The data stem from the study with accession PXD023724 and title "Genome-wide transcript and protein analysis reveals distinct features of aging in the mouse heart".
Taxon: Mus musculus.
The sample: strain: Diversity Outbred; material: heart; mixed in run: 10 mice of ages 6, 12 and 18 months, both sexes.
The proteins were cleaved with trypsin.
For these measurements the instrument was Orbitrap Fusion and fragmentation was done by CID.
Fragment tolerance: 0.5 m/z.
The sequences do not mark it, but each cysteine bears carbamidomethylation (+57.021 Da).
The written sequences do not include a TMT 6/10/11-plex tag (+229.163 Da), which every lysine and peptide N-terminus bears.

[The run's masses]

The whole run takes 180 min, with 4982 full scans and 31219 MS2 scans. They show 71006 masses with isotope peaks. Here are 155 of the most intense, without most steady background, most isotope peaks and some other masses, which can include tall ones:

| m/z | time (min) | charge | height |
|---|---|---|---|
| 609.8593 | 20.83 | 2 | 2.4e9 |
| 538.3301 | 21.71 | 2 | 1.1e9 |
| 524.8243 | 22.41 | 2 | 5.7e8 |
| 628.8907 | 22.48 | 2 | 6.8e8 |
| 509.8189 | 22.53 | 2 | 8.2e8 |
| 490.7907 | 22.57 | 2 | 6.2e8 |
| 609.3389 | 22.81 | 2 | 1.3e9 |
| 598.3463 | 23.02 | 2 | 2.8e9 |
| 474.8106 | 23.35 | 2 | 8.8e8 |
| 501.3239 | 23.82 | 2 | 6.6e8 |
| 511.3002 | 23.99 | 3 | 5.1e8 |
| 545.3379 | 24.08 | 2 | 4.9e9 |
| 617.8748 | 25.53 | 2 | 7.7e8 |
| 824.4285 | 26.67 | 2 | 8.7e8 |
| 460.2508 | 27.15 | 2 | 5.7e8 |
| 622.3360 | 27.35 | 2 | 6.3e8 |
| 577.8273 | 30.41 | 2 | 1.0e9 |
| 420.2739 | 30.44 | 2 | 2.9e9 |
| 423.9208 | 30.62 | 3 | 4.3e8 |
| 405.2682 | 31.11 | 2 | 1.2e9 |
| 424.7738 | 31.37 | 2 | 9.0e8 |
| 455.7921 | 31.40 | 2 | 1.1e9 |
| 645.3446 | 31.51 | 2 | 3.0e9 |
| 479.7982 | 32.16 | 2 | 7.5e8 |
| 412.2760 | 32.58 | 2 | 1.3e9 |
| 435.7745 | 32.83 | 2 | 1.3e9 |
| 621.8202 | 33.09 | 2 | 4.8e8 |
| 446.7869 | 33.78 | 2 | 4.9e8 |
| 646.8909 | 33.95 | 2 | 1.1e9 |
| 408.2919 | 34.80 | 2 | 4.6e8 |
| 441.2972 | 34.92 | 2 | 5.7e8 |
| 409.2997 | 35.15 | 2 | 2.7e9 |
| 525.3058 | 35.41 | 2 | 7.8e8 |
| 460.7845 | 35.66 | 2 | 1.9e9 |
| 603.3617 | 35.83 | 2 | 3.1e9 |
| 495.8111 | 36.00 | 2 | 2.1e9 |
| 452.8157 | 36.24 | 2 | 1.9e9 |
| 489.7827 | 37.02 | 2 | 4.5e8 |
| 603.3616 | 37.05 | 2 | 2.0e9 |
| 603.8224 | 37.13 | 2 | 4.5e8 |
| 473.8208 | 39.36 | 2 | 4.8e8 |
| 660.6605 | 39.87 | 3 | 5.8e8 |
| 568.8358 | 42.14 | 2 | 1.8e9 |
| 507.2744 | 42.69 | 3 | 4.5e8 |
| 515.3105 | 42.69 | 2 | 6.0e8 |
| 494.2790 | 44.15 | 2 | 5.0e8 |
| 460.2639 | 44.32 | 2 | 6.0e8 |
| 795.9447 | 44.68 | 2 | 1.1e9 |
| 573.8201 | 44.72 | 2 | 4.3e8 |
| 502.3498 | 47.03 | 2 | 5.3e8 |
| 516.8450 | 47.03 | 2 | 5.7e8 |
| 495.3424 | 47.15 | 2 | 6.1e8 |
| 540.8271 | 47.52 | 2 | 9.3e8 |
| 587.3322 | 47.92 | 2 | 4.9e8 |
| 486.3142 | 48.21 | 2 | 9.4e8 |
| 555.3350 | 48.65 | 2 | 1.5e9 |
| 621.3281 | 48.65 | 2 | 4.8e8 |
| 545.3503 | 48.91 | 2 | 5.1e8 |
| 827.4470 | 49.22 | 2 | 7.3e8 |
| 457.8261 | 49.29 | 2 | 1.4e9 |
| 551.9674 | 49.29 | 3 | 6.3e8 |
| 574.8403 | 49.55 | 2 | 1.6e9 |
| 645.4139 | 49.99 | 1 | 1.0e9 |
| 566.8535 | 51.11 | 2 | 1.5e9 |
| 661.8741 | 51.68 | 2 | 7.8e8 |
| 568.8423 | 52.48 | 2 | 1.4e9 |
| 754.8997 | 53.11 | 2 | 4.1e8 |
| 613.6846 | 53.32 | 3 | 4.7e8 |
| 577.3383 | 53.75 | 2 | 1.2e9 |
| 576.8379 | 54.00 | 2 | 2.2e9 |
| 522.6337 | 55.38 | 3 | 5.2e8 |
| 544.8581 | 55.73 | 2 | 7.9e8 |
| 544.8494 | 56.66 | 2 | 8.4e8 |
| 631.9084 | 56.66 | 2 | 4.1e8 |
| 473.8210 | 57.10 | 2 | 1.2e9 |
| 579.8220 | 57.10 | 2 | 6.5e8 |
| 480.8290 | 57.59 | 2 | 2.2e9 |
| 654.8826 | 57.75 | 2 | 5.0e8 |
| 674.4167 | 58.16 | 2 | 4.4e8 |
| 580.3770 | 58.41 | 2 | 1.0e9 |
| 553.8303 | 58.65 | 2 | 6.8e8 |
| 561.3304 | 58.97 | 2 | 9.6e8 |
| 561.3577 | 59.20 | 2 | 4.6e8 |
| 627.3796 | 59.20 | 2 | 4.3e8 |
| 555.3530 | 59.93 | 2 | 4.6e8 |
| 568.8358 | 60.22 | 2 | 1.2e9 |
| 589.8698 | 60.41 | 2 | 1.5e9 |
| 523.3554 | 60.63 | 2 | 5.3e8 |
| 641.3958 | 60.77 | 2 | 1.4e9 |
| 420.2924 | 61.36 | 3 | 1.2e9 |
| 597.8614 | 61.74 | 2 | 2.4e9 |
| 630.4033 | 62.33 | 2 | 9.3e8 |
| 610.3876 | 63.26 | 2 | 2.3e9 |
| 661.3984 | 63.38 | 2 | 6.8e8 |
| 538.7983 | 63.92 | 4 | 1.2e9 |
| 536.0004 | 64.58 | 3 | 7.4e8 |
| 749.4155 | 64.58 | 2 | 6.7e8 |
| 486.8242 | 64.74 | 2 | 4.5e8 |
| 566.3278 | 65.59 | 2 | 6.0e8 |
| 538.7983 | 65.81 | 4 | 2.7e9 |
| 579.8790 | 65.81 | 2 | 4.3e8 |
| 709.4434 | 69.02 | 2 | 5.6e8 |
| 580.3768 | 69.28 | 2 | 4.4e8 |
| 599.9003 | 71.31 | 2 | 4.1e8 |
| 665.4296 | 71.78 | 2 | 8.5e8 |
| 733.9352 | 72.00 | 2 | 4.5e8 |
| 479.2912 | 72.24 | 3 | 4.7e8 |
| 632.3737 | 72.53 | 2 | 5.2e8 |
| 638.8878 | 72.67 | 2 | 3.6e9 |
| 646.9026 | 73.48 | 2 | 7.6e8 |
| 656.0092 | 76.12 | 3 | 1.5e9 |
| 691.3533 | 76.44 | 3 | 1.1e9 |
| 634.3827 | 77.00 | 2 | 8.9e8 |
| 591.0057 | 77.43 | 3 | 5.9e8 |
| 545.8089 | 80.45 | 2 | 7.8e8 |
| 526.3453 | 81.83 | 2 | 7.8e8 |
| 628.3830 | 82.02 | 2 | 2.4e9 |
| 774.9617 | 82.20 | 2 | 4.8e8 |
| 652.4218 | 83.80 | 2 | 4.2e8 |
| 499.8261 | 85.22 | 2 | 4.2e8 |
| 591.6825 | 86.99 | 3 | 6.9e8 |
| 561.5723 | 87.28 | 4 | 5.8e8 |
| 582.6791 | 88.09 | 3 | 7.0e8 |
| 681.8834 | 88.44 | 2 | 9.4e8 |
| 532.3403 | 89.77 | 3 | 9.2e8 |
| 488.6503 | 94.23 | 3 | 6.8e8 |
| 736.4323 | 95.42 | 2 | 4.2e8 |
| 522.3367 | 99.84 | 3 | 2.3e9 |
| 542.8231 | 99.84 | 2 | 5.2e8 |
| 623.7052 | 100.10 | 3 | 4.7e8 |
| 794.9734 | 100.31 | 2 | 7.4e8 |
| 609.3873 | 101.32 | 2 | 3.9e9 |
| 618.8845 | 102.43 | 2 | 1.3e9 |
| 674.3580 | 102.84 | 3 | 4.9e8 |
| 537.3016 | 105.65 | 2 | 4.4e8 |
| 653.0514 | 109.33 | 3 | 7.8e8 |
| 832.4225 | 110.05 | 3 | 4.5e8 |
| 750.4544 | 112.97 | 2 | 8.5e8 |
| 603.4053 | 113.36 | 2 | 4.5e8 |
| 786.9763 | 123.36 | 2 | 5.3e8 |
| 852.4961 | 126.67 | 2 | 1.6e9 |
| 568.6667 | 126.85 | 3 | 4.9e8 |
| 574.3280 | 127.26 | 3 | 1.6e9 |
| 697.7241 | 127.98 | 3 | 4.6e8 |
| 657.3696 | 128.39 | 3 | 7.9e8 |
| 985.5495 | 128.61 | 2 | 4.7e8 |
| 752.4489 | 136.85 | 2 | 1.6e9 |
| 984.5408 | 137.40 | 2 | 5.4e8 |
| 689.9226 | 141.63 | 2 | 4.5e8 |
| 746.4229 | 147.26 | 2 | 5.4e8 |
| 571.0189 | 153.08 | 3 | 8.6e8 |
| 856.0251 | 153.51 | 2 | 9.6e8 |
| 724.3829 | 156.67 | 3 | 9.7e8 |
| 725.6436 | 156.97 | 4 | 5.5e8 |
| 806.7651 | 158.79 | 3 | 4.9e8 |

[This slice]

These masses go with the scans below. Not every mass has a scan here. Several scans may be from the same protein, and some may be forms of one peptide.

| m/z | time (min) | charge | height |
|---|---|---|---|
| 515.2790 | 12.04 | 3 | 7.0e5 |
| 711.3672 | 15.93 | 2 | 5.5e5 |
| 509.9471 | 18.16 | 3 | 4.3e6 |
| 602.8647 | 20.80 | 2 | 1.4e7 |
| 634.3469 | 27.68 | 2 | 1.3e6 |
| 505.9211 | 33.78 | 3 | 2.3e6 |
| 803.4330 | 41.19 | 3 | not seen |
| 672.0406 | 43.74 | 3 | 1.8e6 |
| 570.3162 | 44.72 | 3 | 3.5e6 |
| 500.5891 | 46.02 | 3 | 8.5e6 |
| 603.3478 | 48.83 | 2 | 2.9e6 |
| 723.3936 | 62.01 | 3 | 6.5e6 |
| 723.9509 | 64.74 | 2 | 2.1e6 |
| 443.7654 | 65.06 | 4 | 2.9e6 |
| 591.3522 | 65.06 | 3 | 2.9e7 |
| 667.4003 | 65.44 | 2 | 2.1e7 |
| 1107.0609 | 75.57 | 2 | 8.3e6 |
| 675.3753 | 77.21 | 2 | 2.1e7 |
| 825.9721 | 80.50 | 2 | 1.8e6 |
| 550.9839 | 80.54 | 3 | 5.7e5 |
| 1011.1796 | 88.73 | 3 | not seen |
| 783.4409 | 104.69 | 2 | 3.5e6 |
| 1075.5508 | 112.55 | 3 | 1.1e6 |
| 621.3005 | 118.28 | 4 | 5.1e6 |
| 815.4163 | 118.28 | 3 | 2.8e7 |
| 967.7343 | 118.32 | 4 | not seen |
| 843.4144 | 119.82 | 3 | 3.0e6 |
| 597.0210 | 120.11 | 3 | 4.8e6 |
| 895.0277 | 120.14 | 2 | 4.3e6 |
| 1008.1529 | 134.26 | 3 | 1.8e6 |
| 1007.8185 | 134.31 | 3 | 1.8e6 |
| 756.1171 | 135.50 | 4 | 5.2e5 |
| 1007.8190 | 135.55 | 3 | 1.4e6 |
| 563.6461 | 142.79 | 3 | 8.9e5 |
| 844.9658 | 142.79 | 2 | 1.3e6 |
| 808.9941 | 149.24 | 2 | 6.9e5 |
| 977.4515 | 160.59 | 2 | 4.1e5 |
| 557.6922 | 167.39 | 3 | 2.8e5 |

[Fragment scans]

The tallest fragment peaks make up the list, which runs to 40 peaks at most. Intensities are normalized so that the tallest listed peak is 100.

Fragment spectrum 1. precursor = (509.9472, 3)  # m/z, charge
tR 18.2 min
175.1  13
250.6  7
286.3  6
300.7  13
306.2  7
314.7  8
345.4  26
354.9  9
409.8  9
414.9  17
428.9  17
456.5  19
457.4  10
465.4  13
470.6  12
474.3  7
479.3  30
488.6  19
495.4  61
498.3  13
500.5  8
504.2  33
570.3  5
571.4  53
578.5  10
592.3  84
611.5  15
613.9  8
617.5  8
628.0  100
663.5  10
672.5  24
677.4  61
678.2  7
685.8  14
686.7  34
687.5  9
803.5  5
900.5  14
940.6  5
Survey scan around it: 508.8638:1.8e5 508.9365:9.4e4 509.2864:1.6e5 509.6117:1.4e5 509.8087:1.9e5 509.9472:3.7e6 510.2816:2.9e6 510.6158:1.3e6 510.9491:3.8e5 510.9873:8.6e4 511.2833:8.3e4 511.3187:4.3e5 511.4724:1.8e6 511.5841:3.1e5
Best match: RNQPMTPEAVR, high
Fragment matches:
m/z 175.1: y1
m/z 345.4: y3
m/z 474.3: y4
m/z 571.4: y5
m/z 286.3: y5++
m/z 672.5: y6
m/z 803.5: y7
m/z 900.5: y8
m/z 500.5: b2
m/z 250.6: b2++
m/z 314.7: b3++
m/z 428.9: b5++
m/z 479.3: b6++
m/z 592.3: b8++
m/z 628.0: b9++
m/z 677.4: b10++
m/z 611.5: b3-NH3
m/z 940.6: b6-NH3
m/z 470.6: b6-H2O++
m/z 504.2: precursor-H2O+++

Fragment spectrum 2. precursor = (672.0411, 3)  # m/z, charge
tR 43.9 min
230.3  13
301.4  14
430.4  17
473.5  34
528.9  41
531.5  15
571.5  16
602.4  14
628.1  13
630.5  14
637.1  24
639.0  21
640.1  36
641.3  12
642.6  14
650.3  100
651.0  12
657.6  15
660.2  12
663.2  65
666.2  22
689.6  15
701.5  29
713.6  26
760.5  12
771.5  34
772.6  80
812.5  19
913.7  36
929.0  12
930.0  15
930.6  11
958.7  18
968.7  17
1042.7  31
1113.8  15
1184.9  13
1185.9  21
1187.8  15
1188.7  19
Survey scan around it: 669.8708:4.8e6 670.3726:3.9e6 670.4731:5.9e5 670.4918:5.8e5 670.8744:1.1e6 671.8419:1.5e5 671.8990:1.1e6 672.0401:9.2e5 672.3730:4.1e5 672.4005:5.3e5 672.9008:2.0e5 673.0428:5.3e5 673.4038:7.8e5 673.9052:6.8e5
Best match: MLREPAEPTASEPK, fairly high
Fragment matches:
m/z 473.5: y2
m/z 602.4: y3
m/z 689.6: y4
m/z 760.5: y5
m/z 958.7: y7
m/z 630.5: b3
m/z 528.9: b7++
m/z 628.1: b9++
m/z 663.2: b10++
m/z 666.2: precursor-H2O+++

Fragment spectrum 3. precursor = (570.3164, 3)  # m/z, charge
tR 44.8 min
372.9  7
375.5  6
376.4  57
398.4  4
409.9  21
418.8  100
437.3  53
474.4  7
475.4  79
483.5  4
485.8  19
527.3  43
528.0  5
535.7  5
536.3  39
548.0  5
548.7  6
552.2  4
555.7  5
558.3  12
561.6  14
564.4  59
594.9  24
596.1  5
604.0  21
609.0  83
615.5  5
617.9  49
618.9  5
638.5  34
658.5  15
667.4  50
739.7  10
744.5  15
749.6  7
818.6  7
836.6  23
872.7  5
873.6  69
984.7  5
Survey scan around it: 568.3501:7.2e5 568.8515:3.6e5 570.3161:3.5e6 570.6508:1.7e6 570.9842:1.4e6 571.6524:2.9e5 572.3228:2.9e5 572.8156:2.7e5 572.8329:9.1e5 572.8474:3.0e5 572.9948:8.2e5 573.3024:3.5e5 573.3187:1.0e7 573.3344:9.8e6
Best match: HTFEEPTYVK, high
Fragment matches:
m/z 376.4: y1
m/z 475.4: y2
m/z 638.5: y3
m/z 739.7: y4
m/z 836.6: y5
m/z 418.8: y5++
m/z 483.5: y6++
m/z 548.0: y7++
m/z 615.5: b3
m/z 744.5: b4
m/z 372.9: b4++
m/z 873.6: b5
m/z 437.3: b5++
m/z 485.8: b6++
m/z 536.3: b7++
m/z 617.9: b8++
m/z 667.4: b9++
m/z 818.6: y5-H2O
m/z 409.9: y5-H2O++
m/z 474.4: y6-H2O++
m/z 527.3: b7-H2O++
m/z 609.0: b8-H2O++
m/z 658.5: b9-H2O++
m/z 564.4: precursor-H2O+++

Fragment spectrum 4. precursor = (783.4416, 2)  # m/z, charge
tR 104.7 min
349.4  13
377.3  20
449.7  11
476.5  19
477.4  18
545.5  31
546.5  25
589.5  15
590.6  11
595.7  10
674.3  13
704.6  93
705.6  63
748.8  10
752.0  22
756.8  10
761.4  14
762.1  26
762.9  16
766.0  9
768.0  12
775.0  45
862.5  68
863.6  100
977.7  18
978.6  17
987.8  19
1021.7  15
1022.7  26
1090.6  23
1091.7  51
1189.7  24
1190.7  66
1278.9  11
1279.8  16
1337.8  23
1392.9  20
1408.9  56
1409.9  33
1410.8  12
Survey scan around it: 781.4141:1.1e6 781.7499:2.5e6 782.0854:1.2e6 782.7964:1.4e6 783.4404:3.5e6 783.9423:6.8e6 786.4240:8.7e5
Best match: FVLDTSESVALR, high
Fragment matches:
m/z 545.5: y5
m/z 761.4: y7
m/z 862.5: y8
m/z 977.7: y9
m/z 1090.6: y10
m/z 1189.7: y11
m/z 595.7: y11++
m/z 377.3: b1
m/z 476.5: b2
m/z 589.5: b3
m/z 704.6: b4
m/z 1021.7: b7
m/z 349.4: a1

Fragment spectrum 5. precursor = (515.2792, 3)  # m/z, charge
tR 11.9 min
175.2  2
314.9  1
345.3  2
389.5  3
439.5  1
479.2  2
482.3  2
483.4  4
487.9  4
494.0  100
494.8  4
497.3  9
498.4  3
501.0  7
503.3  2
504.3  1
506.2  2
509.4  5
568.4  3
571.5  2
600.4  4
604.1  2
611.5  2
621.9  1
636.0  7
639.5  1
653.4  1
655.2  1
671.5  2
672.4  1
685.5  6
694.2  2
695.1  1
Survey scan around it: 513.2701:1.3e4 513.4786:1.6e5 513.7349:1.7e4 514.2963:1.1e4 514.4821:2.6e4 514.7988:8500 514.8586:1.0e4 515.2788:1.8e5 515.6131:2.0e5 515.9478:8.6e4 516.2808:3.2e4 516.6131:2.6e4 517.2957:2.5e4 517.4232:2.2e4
Against scan 1, the neutral mass is about 16.00 Da heavier. Recurring here: scan 1's y3. Moved by the same mass, divided by the ion's charge: that scan's b9++ to 636.0, b10++ to 685.5.
Best match: RNQPM(ox)TPEAVR, high
Fragment matches:
m/z 345.3: y3
m/z 636.0: b9++
m/z 685.5: b10++
m/z 483.4: b2-NH3
m/z 509.4: precursor-H2O+++

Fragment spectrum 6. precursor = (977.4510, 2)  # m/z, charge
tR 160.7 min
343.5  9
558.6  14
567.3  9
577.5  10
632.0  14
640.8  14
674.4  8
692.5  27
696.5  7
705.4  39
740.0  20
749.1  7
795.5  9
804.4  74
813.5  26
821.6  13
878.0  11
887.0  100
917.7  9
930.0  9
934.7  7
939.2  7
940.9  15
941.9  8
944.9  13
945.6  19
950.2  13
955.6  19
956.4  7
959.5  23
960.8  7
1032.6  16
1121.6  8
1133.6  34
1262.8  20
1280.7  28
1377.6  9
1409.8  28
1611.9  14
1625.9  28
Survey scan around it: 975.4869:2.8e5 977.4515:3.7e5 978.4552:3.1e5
Best match: ISFDPQDTFESEFY, high
Fragment matches:
m/z 674.4: y5
m/z 821.6: y6
m/z 1377.6: y11
m/z 1611.9: y13
m/z 343.5: b1
m/z 577.5: b3
m/z 692.5: b4
m/z 917.7: b6
m/z 1032.6: b7
m/z 1133.6: b8
m/z 1280.7: b9
m/z 1409.8: b10
m/z 1625.9: b12
m/z 804.4: y6-NH3
m/z 1262.8: y10 or b9-H2O

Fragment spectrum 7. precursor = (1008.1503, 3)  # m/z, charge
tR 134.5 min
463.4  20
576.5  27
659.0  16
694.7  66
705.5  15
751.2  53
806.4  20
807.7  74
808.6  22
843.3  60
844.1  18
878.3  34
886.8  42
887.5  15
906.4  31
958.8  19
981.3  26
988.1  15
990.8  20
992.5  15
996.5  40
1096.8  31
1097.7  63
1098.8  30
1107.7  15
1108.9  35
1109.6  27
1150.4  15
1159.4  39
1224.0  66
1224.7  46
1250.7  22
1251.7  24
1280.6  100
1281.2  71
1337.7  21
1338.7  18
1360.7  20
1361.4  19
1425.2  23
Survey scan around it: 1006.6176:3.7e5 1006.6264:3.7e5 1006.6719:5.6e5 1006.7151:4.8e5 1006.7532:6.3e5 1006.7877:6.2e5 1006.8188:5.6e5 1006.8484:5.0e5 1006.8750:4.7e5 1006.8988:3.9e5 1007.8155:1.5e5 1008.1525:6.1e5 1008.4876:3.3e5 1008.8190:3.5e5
Best match: unknown

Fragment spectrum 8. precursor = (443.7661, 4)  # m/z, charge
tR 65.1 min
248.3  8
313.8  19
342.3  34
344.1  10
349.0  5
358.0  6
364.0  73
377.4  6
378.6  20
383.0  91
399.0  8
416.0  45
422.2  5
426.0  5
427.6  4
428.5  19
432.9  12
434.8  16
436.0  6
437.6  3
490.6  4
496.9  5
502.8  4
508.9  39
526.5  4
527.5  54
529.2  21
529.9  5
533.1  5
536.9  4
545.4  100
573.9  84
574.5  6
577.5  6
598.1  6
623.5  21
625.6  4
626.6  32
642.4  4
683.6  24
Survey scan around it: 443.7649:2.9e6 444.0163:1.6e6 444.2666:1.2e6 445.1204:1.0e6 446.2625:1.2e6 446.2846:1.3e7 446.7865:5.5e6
Best match: VVVVGPQVNEPHIR, high
Fragment matches:
m/z 432.9: y7++
m/z 496.9: y8++
m/z 545.4: y9++
m/z 364.0: y9+++
m/z 573.9: y10++
m/z 623.5: y11++
m/z 416.0: y11+++
m/z 428.5: b2
m/z 527.5: b3
m/z 626.6: b4
m/z 683.6: b5

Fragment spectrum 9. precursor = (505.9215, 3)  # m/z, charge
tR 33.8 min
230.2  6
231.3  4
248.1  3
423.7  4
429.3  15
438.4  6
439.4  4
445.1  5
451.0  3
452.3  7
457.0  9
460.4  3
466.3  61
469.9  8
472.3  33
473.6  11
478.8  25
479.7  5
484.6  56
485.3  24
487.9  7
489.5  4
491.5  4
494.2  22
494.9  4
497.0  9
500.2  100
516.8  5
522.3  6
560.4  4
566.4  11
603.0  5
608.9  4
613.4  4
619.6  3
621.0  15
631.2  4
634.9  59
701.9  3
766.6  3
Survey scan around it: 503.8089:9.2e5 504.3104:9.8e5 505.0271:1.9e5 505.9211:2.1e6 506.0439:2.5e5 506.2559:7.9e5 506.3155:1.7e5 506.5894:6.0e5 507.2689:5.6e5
Best match: ELM(ox)FHEVHQT, high
Fragment matches:
m/z 248.1: y2
m/z 613.4: y5
m/z 472.3: b2
m/z 766.6: b4
m/z 452.3: b5++
m/z 516.8: b6++
m/z 566.4: b7++
m/z 634.9: b8++
m/z 466.3: b9+++ or y4-H2O
m/z 500.2: precursor-H2O+++

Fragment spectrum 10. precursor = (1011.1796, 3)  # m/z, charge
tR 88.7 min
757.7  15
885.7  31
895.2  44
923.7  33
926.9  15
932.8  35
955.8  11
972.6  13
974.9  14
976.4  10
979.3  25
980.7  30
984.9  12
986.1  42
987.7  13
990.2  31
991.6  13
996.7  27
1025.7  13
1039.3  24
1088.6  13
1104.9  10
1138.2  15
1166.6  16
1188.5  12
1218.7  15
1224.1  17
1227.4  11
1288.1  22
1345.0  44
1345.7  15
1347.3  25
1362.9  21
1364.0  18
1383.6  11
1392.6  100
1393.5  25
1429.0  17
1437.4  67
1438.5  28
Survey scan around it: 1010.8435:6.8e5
Best match: unidentified

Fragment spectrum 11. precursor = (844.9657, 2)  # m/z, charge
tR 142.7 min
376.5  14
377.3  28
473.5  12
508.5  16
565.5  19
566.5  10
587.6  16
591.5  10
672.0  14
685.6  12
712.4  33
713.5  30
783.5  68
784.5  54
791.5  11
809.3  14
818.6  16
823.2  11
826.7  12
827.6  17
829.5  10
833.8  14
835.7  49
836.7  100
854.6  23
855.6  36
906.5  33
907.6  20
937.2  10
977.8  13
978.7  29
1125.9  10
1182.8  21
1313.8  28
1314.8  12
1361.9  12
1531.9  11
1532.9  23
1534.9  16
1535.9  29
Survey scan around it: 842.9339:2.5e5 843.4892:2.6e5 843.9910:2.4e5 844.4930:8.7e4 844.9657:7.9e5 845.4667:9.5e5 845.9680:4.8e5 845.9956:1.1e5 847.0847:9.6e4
Best match: FMGFAAPFTNK, high
Fragment matches:
m/z 376.5: y1
m/z 591.5: y3
m/z 835.7: y5
m/z 906.5: y6
m/z 977.8: y7
m/z 377.3: b1
m/z 508.5: b2
m/z 565.5: b3
m/z 712.4: b4
m/z 783.5: b5
m/z 854.6: b6
m/z 1313.8: b10
m/z 473.5: y2-NH3
m/z 818.6: y5-NH3
m/z 907.6: y6 M+1
m/z 1314.8: b10 M+1

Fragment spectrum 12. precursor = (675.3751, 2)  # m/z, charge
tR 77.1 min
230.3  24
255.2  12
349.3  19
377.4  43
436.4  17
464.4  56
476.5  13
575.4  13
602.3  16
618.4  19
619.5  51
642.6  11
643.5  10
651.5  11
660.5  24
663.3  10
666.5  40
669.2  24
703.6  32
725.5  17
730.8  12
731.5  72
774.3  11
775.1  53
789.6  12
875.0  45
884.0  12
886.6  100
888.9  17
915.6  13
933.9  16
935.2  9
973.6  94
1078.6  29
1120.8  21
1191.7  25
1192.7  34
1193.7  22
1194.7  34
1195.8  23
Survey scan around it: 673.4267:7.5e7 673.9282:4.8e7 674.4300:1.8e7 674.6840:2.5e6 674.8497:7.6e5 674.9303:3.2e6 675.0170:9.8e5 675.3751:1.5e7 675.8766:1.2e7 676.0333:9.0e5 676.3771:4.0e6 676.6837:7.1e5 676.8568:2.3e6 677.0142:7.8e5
Best match: FSPGIPSYPR, high
Fragment matches:
m/z 619.5: y5
m/z 789.6: y7
m/z 886.6: y8
m/z 973.6: y9
m/z 377.4: b1
m/z 464.4: b2
m/z 618.4: b4
m/z 731.5: b5
m/z 915.6: b7
m/z 1078.6: b8
m/z 255.2: y2-NH3
m/z 349.3: a1
m/z 436.4: a2
m/z 666.5: precursor-H2O++

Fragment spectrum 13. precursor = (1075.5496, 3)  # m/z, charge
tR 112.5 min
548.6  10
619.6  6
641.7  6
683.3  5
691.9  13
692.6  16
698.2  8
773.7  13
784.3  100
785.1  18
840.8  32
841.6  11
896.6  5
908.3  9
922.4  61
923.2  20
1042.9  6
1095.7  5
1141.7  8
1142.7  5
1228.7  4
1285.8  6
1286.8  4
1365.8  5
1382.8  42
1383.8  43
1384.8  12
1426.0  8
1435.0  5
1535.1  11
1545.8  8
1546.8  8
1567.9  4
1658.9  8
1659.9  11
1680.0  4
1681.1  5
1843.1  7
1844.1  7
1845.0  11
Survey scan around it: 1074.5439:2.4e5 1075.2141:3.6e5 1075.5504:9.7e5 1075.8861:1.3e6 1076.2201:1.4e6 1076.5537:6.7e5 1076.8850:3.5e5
Best match: QRPGQGLEWIGDIYPGSGSTNYNEK, fairly high
Fragment matches:
m/z 619.6: y3
m/z 896.6: y5
m/z 1141.7: y8
m/z 1228.7: y9
m/z 1285.8: y10
m/z 1382.8: y11
m/z 691.9: y11++
m/z 1545.8: y12
m/z 773.7: y12++
m/z 1658.9: y13
m/z 1095.7: b8
m/z 548.6: b8++
m/z 641.7: b9++
m/z 698.2: b10++
m/z 784.3: b12++
m/z 1680.0: b13
m/z 840.8: b13++
m/z 1843.1: b14
m/z 922.4: b14++
m/z 1042.9: b17++
m/z 1365.8: y11-NH3
m/z 1142.7: y8 M+1
m/z 1286.8: y10 M+1
m/z 1383.8: y11 M+1
m/z 1546.8: y12 M+1
m/z 1681.1: b13 M+1
m/z 1844.1: b14 M+1

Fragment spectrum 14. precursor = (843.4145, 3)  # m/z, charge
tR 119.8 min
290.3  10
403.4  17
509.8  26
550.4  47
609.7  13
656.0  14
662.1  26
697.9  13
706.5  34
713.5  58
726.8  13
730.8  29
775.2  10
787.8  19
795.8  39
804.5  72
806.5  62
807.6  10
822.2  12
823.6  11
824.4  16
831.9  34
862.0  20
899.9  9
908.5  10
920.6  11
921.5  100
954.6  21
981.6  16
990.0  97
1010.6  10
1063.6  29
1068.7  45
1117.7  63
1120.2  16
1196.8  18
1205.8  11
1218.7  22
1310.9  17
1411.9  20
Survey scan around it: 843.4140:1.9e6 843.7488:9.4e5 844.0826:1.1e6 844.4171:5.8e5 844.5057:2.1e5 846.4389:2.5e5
Best match: DTCTVDPVTNQNLQYFLDR, high
Fragment matches:
m/z 290.3: y2
m/z 403.4: y3
m/z 550.4: y4
m/z 713.5: y5
m/z 954.6: y7
m/z 1068.7: y8
m/z 1196.8: y9
m/z 1310.9: y10
m/z 656.0: y10++
m/z 1411.9: y11
m/z 706.5: y11++
m/z 804.5: y13++
m/z 862.0: y14++
m/z 806.5: b5
m/z 921.5: b6
m/z 509.8: b7++
m/z 1117.7: b8
m/z 1218.7: b9
m/z 609.7: b9++
m/z 730.8: b11++
m/z 787.8: b12++
m/z 908.5: b14++
m/z 990.0: b15++
m/z 1063.6: b16++
m/z 1120.2: b17++
m/z 823.6: y6-H2O
m/z 824.4: y6-NH3
m/z 795.8: y13-H2O++
m/z 807.6: b5 M+1

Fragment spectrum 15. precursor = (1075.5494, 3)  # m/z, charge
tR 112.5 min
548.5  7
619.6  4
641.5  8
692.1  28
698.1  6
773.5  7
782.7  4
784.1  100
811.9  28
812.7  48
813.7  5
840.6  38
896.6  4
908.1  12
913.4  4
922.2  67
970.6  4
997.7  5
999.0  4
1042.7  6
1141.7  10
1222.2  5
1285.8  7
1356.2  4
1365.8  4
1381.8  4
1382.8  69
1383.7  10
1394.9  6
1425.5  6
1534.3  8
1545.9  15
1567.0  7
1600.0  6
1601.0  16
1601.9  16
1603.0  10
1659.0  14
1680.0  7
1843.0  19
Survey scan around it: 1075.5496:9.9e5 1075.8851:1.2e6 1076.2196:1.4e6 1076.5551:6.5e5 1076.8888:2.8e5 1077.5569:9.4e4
Same precursor as scan 13 and at about the same time. Shared peaks include that scan's y5, y8, y10, y11, y11++, y12, y12++ and y13.
Best match: QRPGQGLEWIGDIYPGSGSTNYNEK, high
Fragment matches:
m/z 619.6: y3
m/z 782.7: y4
m/z 896.6: y5
m/z 997.7: y6
m/z 1141.7: y8
m/z 1285.8: y10
m/z 1382.8: y11
m/z 692.1: y11++
m/z 1545.9: y12
m/z 773.5: y12++
m/z 1659.0: y13
m/z 1356.2: y23++
m/z 548.5: b8++
m/z 641.5: b9++
m/z 1394.9: b10
m/z 698.1: b10++
m/z 1567.0: b12
m/z 784.1: b12++
m/z 1680.0: b13
m/z 840.6: b13++
m/z 1843.0: b14
m/z 922.2: b14++
m/z 970.6: b15++
m/z 999.0: b16++
m/z 1042.7: b17++
m/z 1222.2: b21++
m/z 1365.8: y11-NH3
m/z 1383.7: y11 M+1

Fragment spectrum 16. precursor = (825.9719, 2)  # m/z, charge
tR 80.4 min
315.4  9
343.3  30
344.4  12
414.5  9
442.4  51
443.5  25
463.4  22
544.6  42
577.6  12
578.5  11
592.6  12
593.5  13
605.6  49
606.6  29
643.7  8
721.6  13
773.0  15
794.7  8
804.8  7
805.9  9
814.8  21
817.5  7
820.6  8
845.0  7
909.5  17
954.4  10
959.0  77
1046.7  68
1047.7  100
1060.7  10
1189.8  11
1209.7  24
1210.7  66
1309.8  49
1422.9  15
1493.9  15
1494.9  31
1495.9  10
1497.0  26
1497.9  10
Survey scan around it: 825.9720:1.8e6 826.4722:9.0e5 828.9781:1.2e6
Best match: LVYPEVEESK, high
Fragment matches:
m/z 463.4: y2
m/z 592.6: y3
m/z 721.6: y4
m/z 820.6: y5
m/z 1046.7: y7
m/z 1209.7: y8
m/z 343.3: b1
m/z 442.4: b2
m/z 315.4: a1
m/z 414.5: a2
m/z 577.6: a3
m/z 605.6: b3 or y8++

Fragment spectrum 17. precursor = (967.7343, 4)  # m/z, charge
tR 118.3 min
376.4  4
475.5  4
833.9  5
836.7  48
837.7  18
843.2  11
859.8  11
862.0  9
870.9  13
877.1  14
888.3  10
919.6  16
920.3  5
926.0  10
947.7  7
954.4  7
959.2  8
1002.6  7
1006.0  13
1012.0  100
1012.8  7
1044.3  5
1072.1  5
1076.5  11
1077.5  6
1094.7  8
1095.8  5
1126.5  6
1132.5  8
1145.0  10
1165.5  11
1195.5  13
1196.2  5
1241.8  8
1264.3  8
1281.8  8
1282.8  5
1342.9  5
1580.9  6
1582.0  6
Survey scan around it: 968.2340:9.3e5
Best match: SVSYASTNLEWLHGCPPPYHTFEEPTYVK, high
Fragment matches:
m/z 376.4: y1
m/z 836.7: y5
m/z 1094.7: y7
m/z 1241.8: y8
m/z 1342.9: y9
m/z 1145.0: y17++
m/z 1281.8: b10
m/z 1580.9: b12
m/z 859.8: b13++
m/z 888.3: b14++
m/z 1195.5: b19++
m/z 843.2: b20+++
m/z 947.7: y6-H2O
m/z 870.9: y12++ or b21-H2O+++
m/z 837.7: y5 M+1
m/z 1095.8: y7 M+1
m/z 1282.8: b10 M+1
m/z 1582.0: b12 M+1

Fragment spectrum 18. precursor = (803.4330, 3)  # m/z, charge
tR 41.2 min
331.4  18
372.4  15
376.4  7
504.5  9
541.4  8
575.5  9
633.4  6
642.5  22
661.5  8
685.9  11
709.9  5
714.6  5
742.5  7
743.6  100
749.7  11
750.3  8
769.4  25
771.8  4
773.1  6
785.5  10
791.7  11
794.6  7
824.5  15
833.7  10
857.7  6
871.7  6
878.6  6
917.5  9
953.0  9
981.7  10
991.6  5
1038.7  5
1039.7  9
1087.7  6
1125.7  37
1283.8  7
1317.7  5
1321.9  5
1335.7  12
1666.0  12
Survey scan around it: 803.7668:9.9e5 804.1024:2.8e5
Best match: TPGPPSSQGSPVDTQPAAQK, high
Fragment matches:
m/z 376.4: y1
m/z 504.5: y2
m/z 575.5: y3
m/z 743.6: y5
m/z 372.4: y5++
m/z 871.7: y6
m/z 1087.7: y8
m/z 1283.8: y10
m/z 642.5: y10++
m/z 685.9: y11++
m/z 714.6: y12++
m/z 1039.7: y19++
m/z 331.4: b1
m/z 981.7: b8
m/z 1038.7: b9
m/z 1125.7: b10
m/z 1321.9: b12
m/z 1666.0: b15
m/z 833.7: b15++
m/z 917.5: b17++
m/z 953.0: b18++
m/z 709.9: b13-H2O++
m/z 824.5: b15-H2O++
m/z 661.5: b12++ or b5-H2O
m/z 769.4: b14++ or y13-H2O++

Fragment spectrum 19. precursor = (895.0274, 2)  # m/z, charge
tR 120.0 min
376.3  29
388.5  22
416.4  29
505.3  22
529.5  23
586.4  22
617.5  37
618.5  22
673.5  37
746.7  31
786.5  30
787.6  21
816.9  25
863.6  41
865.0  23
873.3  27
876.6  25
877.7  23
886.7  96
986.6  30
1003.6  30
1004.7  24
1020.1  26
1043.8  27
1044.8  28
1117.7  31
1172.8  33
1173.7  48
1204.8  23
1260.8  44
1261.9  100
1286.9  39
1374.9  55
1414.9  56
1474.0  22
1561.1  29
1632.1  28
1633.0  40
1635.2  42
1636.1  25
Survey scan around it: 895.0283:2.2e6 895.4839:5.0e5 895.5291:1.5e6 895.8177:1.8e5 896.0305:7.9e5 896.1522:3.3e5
Best match: SVLGSIQEELQK, high
Fragment matches:
m/z 376.3: y1
m/z 617.5: y3
m/z 746.7: y4
m/z 1003.6: y6
m/z 1260.8: y9
m/z 416.4: b2
m/z 529.5: b3
m/z 586.4: b4
m/z 673.5: b5
m/z 786.5: b6
m/z 1043.8: b8
m/z 1172.8: b9
m/z 986.6: y6-NH3
m/z 388.5: a2
m/z 1004.7: y6 M+1

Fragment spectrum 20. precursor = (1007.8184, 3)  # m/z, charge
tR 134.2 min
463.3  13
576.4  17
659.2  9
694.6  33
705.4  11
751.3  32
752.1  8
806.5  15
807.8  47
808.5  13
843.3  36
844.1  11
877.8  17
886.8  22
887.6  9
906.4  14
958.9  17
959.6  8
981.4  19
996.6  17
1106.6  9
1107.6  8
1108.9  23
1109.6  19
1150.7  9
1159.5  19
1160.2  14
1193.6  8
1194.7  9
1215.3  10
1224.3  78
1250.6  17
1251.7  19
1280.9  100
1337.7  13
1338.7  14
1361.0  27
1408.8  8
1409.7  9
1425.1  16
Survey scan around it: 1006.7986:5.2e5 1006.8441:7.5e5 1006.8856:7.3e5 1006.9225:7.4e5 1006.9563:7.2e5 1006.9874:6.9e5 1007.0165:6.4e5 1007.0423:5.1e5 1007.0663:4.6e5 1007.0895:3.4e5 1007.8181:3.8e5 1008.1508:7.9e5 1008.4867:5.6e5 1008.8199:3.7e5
Best match: GHDAPM(ox)IAYDALLASGSNWTELCQR, high
Fragment matches:
m/z 463.3: y3
m/z 576.4: y4
m/z 705.4: y5
m/z 806.5: y6
m/z 1106.6: y8
m/z 1193.6: y9
m/z 1250.6: y10
m/z 1337.7: y11
m/z 1408.8: y12
m/z 659.2: b10++
m/z 694.6: b11++
m/z 751.3: b12++
m/z 807.8: b13++
m/z 843.3: b14++
m/z 886.8: b15++
m/z 958.9: b17++
m/z 1108.9: b19++
m/z 1159.5: b20++
m/z 1107.6: y8 M+1

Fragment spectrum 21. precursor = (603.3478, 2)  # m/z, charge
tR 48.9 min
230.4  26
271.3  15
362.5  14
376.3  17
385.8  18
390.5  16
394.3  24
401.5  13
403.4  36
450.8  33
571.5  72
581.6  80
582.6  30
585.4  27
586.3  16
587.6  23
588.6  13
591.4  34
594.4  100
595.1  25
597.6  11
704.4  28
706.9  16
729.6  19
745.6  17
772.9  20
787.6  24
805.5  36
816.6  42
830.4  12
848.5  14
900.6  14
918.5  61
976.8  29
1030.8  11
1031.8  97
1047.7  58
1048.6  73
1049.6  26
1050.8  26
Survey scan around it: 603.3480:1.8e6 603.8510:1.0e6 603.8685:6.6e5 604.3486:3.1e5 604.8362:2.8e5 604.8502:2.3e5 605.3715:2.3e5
Best match: CSNITIIR, high
Fragment matches:
m/z 401.5: y3
m/z 729.6: y6
m/z 816.6: y7
m/z 591.4: b3
m/z 704.4: b4
m/z 805.5: b5
m/z 918.5: b6
m/z 1031.8: b7
m/z 271.3: y2-NH3
m/z 787.6: b5-H2O
m/z 900.6: b6-H2O
m/z 594.4: precursor-H2O++

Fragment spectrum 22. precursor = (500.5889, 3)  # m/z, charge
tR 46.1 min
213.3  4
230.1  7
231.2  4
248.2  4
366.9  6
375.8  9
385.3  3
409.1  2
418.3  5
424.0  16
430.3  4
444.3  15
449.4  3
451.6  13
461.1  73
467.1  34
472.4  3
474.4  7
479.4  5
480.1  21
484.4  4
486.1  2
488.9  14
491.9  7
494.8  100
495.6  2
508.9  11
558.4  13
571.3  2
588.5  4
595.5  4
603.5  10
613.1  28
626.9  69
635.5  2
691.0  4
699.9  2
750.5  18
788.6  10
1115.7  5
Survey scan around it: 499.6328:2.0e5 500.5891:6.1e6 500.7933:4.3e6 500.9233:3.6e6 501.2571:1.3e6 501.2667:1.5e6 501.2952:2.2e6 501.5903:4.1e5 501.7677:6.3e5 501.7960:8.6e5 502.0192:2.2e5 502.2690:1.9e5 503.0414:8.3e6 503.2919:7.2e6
Compared with scan 9, this peptide measures about 16.00 Da lighter. Shared peaks include scan 9's b2 and y2. Moved by the same mass, divided by the ion's charge: scan 9's b6++ to 508.9, b7++ to 558.4, b8++ to 626.9.
Best match: ELMFHEVHQT, high
Fragment matches:
m/z 248.2: y2
m/z 385.3: y3
m/z 484.4: y4
m/z 449.4: y7++
m/z 571.3: y9++
m/z 472.4: b2
m/z 603.5: b3
m/z 508.9: b6++
m/z 1115.7: b7
m/z 558.4: b7++
m/z 626.9: b8++
m/z 691.0: b9++
m/z 461.1: b9+++
m/z 230.1: y2-H2O
m/z 375.8: y6++ or b4++
m/z 444.3: b5++ or a2
m/z 750.5: b4 or y6
m/z 494.8: precursor-H2O+++

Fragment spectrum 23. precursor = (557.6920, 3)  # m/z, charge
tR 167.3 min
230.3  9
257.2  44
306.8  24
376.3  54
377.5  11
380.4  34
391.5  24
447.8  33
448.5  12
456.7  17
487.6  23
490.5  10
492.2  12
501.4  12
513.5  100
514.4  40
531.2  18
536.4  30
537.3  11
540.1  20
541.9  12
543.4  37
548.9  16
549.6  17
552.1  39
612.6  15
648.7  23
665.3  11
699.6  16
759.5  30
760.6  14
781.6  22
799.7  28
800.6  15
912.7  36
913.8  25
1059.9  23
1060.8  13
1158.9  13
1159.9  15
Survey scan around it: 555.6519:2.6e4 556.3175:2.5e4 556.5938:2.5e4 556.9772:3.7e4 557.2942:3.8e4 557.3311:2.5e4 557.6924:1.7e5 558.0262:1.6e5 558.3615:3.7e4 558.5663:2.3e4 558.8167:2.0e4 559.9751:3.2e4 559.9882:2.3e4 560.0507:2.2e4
Best match: LLLETLFVHK, high
Fragment matches:
m/z 376.3: y1
m/z 513.5: y2
m/z 257.2: y2++
m/z 612.6: y3
m/z 306.8: y3++
m/z 759.5: y4
m/z 380.4: y4++
m/z 487.6: y6++
m/z 665.3: y9++
m/z 799.7: b5
m/z 912.7: b6
m/z 1059.9: b7
m/z 1158.9: b8
m/z 648.7: b9++
m/z 781.6: b5-H2O
m/z 391.5: b5-H2O++
m/z 447.8: b6-H2O++
m/z 456.7: b2 or b6++
m/z 377.5: y1 M+1
m/z 514.4: y2 M+1
m/z 760.6: y4 M+1
m/z 800.6: b5 M+1
m/z 913.8: b6 M+1
m/z 1060.8: b7 M+1

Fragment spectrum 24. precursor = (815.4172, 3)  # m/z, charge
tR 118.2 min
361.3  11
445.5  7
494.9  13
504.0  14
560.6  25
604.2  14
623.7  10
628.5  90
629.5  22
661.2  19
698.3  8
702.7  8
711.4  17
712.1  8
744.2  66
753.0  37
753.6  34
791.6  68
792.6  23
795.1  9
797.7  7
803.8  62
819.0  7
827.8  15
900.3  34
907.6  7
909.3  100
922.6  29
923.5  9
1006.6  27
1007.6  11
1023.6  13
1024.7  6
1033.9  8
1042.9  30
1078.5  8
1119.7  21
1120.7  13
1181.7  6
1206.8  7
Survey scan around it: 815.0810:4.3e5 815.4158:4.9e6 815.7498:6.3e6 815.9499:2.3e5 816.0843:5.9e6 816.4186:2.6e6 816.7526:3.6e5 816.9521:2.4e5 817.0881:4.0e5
Best match: DLYANTVLSGGTTMYPGIADR, low / DLYANTVLSGGTTMYPGLADR, low
Fragment matches, taking the likeliest candidate:
m/z 361.3: y3
m/z 628.5: y6
m/z 791.6: y7
m/z 922.6: y8
m/z 1023.6: y9
m/z 1181.7: y11
m/z 907.6: b6
m/z 1006.6: b7
m/z 504.0: b7++
m/z 1119.7: b8
m/z 560.6: b8++
m/z 1206.8: b9
m/z 604.2: b9++
m/z 661.2: b11++
m/z 827.8: b14++
m/z 909.3: b15++
m/z 1042.9: b18++
m/z 1078.5: b19++
m/z 623.7: b10-H2O++
m/z 702.7: b12-H2O++
m/z 753.0: b13-H2O++
m/z 900.3: b15-H2O++
m/z 1033.9: b18-H2O++
m/z 629.5: y6 M+1
m/z 792.6: y7 M+1
m/z 923.5: y8 M+1
m/z 1007.6: b7 M+1
m/z 1024.7: y9 M+1
m/z 1120.7: b8 M+1

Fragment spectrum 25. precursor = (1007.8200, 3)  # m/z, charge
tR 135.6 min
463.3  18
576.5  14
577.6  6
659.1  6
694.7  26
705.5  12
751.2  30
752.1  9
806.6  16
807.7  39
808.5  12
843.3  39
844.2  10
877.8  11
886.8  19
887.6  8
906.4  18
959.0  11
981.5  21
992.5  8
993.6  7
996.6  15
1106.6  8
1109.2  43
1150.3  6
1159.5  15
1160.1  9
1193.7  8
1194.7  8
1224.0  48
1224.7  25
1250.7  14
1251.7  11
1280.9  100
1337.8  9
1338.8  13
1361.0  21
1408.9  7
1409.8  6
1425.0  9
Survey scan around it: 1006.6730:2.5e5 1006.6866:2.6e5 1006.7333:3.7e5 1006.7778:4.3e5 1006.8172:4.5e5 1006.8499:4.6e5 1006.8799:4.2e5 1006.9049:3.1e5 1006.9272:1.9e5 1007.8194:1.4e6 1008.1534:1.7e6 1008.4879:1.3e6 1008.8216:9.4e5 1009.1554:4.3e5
The same precursor as scan 20. The peaks in common include that scan's y4, y5, y6, y8, y9, y10, y11 and y12.
Best match: GHDAPM(ox)IAYDALLASGSNWTELCQR, high
Fragment matches:
m/z 463.3: y3
m/z 576.5: y4
m/z 705.5: y5
m/z 806.6: y6
m/z 1106.6: y8
m/z 1193.7: y9
m/z 1250.7: y10
m/z 1337.8: y11
m/z 1408.9: y12
m/z 659.1: b10++
m/z 694.7: b11++
m/z 751.2: b12++
m/z 807.7: b13++
m/z 843.3: b14++
m/z 886.8: b15++
m/z 959.0: b17++
m/z 1159.5: b20++
m/z 1224.0: b21++
m/z 877.8: b15-H2O++
m/z 1150.3: b20-H2O++
m/z 577.6: y4 M+1
m/z 1251.7: y10 M+1
m/z 1409.8: y12 M+1

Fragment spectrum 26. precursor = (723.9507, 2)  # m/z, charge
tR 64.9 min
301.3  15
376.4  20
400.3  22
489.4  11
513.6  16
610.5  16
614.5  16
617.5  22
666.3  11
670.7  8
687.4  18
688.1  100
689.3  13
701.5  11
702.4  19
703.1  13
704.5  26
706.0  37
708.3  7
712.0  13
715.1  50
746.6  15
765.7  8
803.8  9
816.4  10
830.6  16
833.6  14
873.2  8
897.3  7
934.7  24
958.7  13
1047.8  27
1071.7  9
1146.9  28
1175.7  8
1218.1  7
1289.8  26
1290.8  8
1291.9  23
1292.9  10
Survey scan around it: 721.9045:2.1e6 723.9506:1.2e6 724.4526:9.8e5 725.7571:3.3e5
Best match: AVLTSEQLK, high
Fragment matches:
m/z 376.4: y1
m/z 489.4: y2
m/z 617.5: y3
m/z 746.6: y4
m/z 833.6: y5
m/z 934.7: y6
m/z 1047.8: y7
m/z 1146.9: y8
m/z 301.3: b1
m/z 400.3: b2
m/z 513.6: b3
m/z 614.5: b4
m/z 701.5: b5
m/z 830.6: b6
m/z 958.7: b7
m/z 1071.7: b8
m/z 715.1: precursor-H2O++

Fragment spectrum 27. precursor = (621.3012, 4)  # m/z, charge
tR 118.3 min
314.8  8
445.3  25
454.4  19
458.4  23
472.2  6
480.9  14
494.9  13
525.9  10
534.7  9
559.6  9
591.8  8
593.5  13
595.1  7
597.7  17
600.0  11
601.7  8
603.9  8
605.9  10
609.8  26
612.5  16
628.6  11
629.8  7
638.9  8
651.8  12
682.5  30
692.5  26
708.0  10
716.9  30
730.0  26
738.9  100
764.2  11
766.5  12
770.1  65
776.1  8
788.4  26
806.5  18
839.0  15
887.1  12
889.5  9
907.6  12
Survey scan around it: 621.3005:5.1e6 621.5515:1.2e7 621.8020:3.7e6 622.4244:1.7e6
Best match: unassigned

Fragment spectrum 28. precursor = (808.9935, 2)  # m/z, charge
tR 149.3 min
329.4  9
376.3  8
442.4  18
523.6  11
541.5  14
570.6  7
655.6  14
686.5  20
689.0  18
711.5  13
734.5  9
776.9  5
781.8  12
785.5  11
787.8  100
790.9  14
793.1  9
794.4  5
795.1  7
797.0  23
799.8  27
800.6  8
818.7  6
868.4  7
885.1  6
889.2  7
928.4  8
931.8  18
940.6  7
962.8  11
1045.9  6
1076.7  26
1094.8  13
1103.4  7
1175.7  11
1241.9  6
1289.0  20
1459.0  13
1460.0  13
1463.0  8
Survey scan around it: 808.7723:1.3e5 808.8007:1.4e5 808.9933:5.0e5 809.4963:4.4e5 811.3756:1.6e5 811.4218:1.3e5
Best match: VLVNYIYFK, high
Fragment matches:
m/z 376.3: y1
m/z 686.5: y3
m/z 962.8: y5
m/z 1076.7: y6
m/z 1175.7: y7
m/z 1289.0: y8
m/z 329.4: b1
m/z 442.4: b2
m/z 541.5: b3
m/z 655.6: b4
m/z 818.7: b5
m/z 931.8: b6
m/z 1094.8: b7
m/z 1241.9: b8
m/z 523.6: y2 or b3-H2O

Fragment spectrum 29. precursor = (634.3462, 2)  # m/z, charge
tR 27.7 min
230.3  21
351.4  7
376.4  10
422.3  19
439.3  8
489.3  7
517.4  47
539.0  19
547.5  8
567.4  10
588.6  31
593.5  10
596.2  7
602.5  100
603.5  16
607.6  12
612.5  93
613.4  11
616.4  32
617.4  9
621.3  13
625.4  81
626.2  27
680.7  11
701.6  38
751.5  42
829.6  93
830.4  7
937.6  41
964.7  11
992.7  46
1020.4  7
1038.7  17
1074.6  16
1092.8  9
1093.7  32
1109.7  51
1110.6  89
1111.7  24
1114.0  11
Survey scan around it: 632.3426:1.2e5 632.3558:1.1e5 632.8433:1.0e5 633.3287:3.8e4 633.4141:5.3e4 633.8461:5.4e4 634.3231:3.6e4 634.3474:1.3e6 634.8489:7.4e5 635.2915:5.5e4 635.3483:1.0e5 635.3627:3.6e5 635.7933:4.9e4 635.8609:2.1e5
Best match: TGEALQYTR, high
Fragment matches:
m/z 439.3: y3
m/z 567.4: y4
m/z 751.5: y6
m/z 376.4: y6++
m/z 937.6: y8
m/z 517.4: b3
m/z 588.6: b4
m/z 701.6: b5
m/z 829.6: b6
m/z 992.7: b7
m/z 1093.7: b8
m/z 422.3: y3-NH3
m/z 489.3: a3
m/z 964.7: a7
m/z 625.4: precursor-H2O++
m/z 830.4: b6 M+1

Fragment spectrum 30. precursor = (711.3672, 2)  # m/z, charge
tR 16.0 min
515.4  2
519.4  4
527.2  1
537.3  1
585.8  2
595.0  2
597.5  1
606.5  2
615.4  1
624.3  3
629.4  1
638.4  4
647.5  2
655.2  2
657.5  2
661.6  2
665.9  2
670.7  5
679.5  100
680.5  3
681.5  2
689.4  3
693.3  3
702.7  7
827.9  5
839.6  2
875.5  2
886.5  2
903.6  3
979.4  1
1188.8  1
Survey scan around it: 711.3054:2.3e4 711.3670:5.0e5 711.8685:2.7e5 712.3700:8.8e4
Best match: REQM(ox)LPSTSQ, fairly high
Fragment matches:
m/z 519.4: y5
m/z 515.4: b2
m/z 903.6: b5
m/z 595.0: b8++
m/z 638.4: b9++

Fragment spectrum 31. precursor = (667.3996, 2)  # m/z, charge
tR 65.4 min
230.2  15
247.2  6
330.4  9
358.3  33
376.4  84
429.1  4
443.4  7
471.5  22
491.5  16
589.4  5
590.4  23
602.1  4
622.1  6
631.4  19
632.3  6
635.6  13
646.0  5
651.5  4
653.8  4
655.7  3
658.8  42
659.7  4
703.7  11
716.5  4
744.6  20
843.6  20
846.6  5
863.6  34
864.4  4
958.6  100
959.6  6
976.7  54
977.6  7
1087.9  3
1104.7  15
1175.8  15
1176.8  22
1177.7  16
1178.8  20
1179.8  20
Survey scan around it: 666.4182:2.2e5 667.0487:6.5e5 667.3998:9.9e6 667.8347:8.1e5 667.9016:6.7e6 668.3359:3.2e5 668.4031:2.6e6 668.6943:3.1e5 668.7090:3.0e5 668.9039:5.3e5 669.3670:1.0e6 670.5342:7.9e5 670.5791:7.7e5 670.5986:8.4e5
Best match: QICIVDK, high
Fragment matches:
m/z 376.4: y1
m/z 491.5: y2
m/z 590.4: y3
m/z 703.7: y4
m/z 863.6: y5
m/z 976.7: y6
m/z 358.3: b1
m/z 471.5: b2
m/z 631.4: b3
m/z 744.6: b4
m/z 843.6: b5
m/z 958.6: b6
m/z 846.6: y5-NH3
m/z 330.4: a1
m/z 443.4: a2
m/z 716.5: a4
m/z 658.8: precursor-H2O++
m/z 632.3: b3 M+1
m/z 977.6: y6 M+1

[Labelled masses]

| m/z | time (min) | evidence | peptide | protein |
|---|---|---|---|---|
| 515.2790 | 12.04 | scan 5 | RNQPM(ox)TPEAVR | Hsd17b4 |
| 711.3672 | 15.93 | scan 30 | REQM(ox)LPSTSQ | Agk |
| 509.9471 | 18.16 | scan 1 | RNQPMTPEAVR | Hsd17b4 |
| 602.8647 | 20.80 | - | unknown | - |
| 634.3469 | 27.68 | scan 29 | TGEALQYTR | Col6a1 |
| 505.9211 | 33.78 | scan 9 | ELM(ox)FHEVHQT | Coq10a |
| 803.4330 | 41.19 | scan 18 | TPGPPSSQGSPVDTQPAAQK | Synj1 |
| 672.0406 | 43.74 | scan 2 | MLREPAEPTASEPK | Pdlim4 |
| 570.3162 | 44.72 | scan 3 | HTFEEPTYVK | Mtco1 |
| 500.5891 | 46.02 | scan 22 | ELMFHEVHQT | Coq10a |
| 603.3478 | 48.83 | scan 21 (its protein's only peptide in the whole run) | CSNITIIR | Upp1 (rests on one peptide) |
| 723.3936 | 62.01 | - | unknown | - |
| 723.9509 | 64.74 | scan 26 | AVLTSEQLK | Hars2 |
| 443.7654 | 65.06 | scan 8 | VVVVGPQVNEPHIR | Col6a1 |
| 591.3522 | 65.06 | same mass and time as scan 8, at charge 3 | VVVVGPQVNEPHIR | Col6a1 |
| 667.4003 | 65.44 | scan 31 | QICIVDK | Tecrl |
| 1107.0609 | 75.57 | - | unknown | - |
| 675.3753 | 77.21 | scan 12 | FSPGIPSYPR | Coq10a |
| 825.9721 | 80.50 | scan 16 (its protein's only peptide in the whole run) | LVYPEVEESK | Slc28a1 (or a close relative) (rests on one peptide) |
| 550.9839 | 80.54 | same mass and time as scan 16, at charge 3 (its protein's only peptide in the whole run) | LVYPEVEESK | Slc28a1 (or a close relative) (rests on one peptide) |
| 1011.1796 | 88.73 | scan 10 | unknown | - |
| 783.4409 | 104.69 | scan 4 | FVLDTSESVALR | Col6a1 |
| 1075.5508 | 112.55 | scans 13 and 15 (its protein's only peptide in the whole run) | QRPGQGLEWIGDIYPGSGSTNYNEK | V165-D-J-C mu (rests on one peptide) |
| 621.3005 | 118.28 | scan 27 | unknown | - |
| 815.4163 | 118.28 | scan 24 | DLYANTVLSGGTTMYPGIADR (I or L uncertain) | Actg1 (or a close relative) |
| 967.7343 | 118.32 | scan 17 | SVSYASTNLEWLHGCPPPYHTFEEPTYVK | Mtco1 |
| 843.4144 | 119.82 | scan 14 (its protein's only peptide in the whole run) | DTCTVDPVTNQNLQYFLDR | Pdk4 (rests on one peptide) |
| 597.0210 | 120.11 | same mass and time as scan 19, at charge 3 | SVLGSIQEELQK | Adprhl1 |
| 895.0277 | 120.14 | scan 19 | SVLGSIQEELQK | Adprhl1 |
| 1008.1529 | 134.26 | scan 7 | unknown | - |
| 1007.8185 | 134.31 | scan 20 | GHDAPM(ox)IAYDALLASGSNWTELCQR | Adprhl1 |
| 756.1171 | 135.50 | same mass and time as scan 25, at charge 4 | GHDAPM(ox)IAYDALLASGSNWTELCQR | Adprhl1 |
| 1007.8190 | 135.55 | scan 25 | GHDAPM(ox)IAYDALLASGSNWTELCQR | Adprhl1 |
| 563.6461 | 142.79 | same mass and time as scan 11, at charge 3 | FMGFAAPFTNK | Coq10a |
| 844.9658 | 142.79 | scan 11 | FMGFAAPFTNK | Coq10a |
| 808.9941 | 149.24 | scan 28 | VLVNYIYFK | Serpina3k (or a close relative) |
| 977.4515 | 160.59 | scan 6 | ISFDPQDTFESEFY | Serpina3k (or a close relative) |
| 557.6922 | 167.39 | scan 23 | LLLETLFVHK | Tecrl |

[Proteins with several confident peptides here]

- Scans 3 and 17: 2 peptides of Cytochrome c oxidase subunit 1 (Mtco1, P00397). These scans cover residues 484-512 of its 514 residues.
- Scans 4, 8 and 29: 3 peptides of Collagen alpha-1(VI) chain (Col6a1, Q04857). These scans cover residues 39-50, 702-710 and 968-981 of its 1025 residues.
- Scans 6 and 28: 2 peptides of Serine protease inhibitor A3K (Serpina3k, P07759). These scans cover residues 205-213 and 218-231 of its 418 residues. Each could also come from a close relative.
- Scans 9, 11, 12 and 22: 3 peptides of Coenzyme Q-binding protein COQ10 homolog B, mitochondrial (Coq10a, E9Q3H6). These scans cover residues 75-85, 188-197 and 250-259 of its 259 residues.
- Scans 19, 20 and 25: 2 peptides of Inactive ADP-ribosyltransferase ARH2 (Adprhl1, Q8BGK2). These scans cover residues 27-38 and 272-296 of its 353 residues.
- Scans 23 and 31: 2 peptides of Trans-2,3-enoyl-CoA reductase-like (Tecrl, Q8BFZ1). These scans cover residues 70-76 and 195-204 of its 361 residues.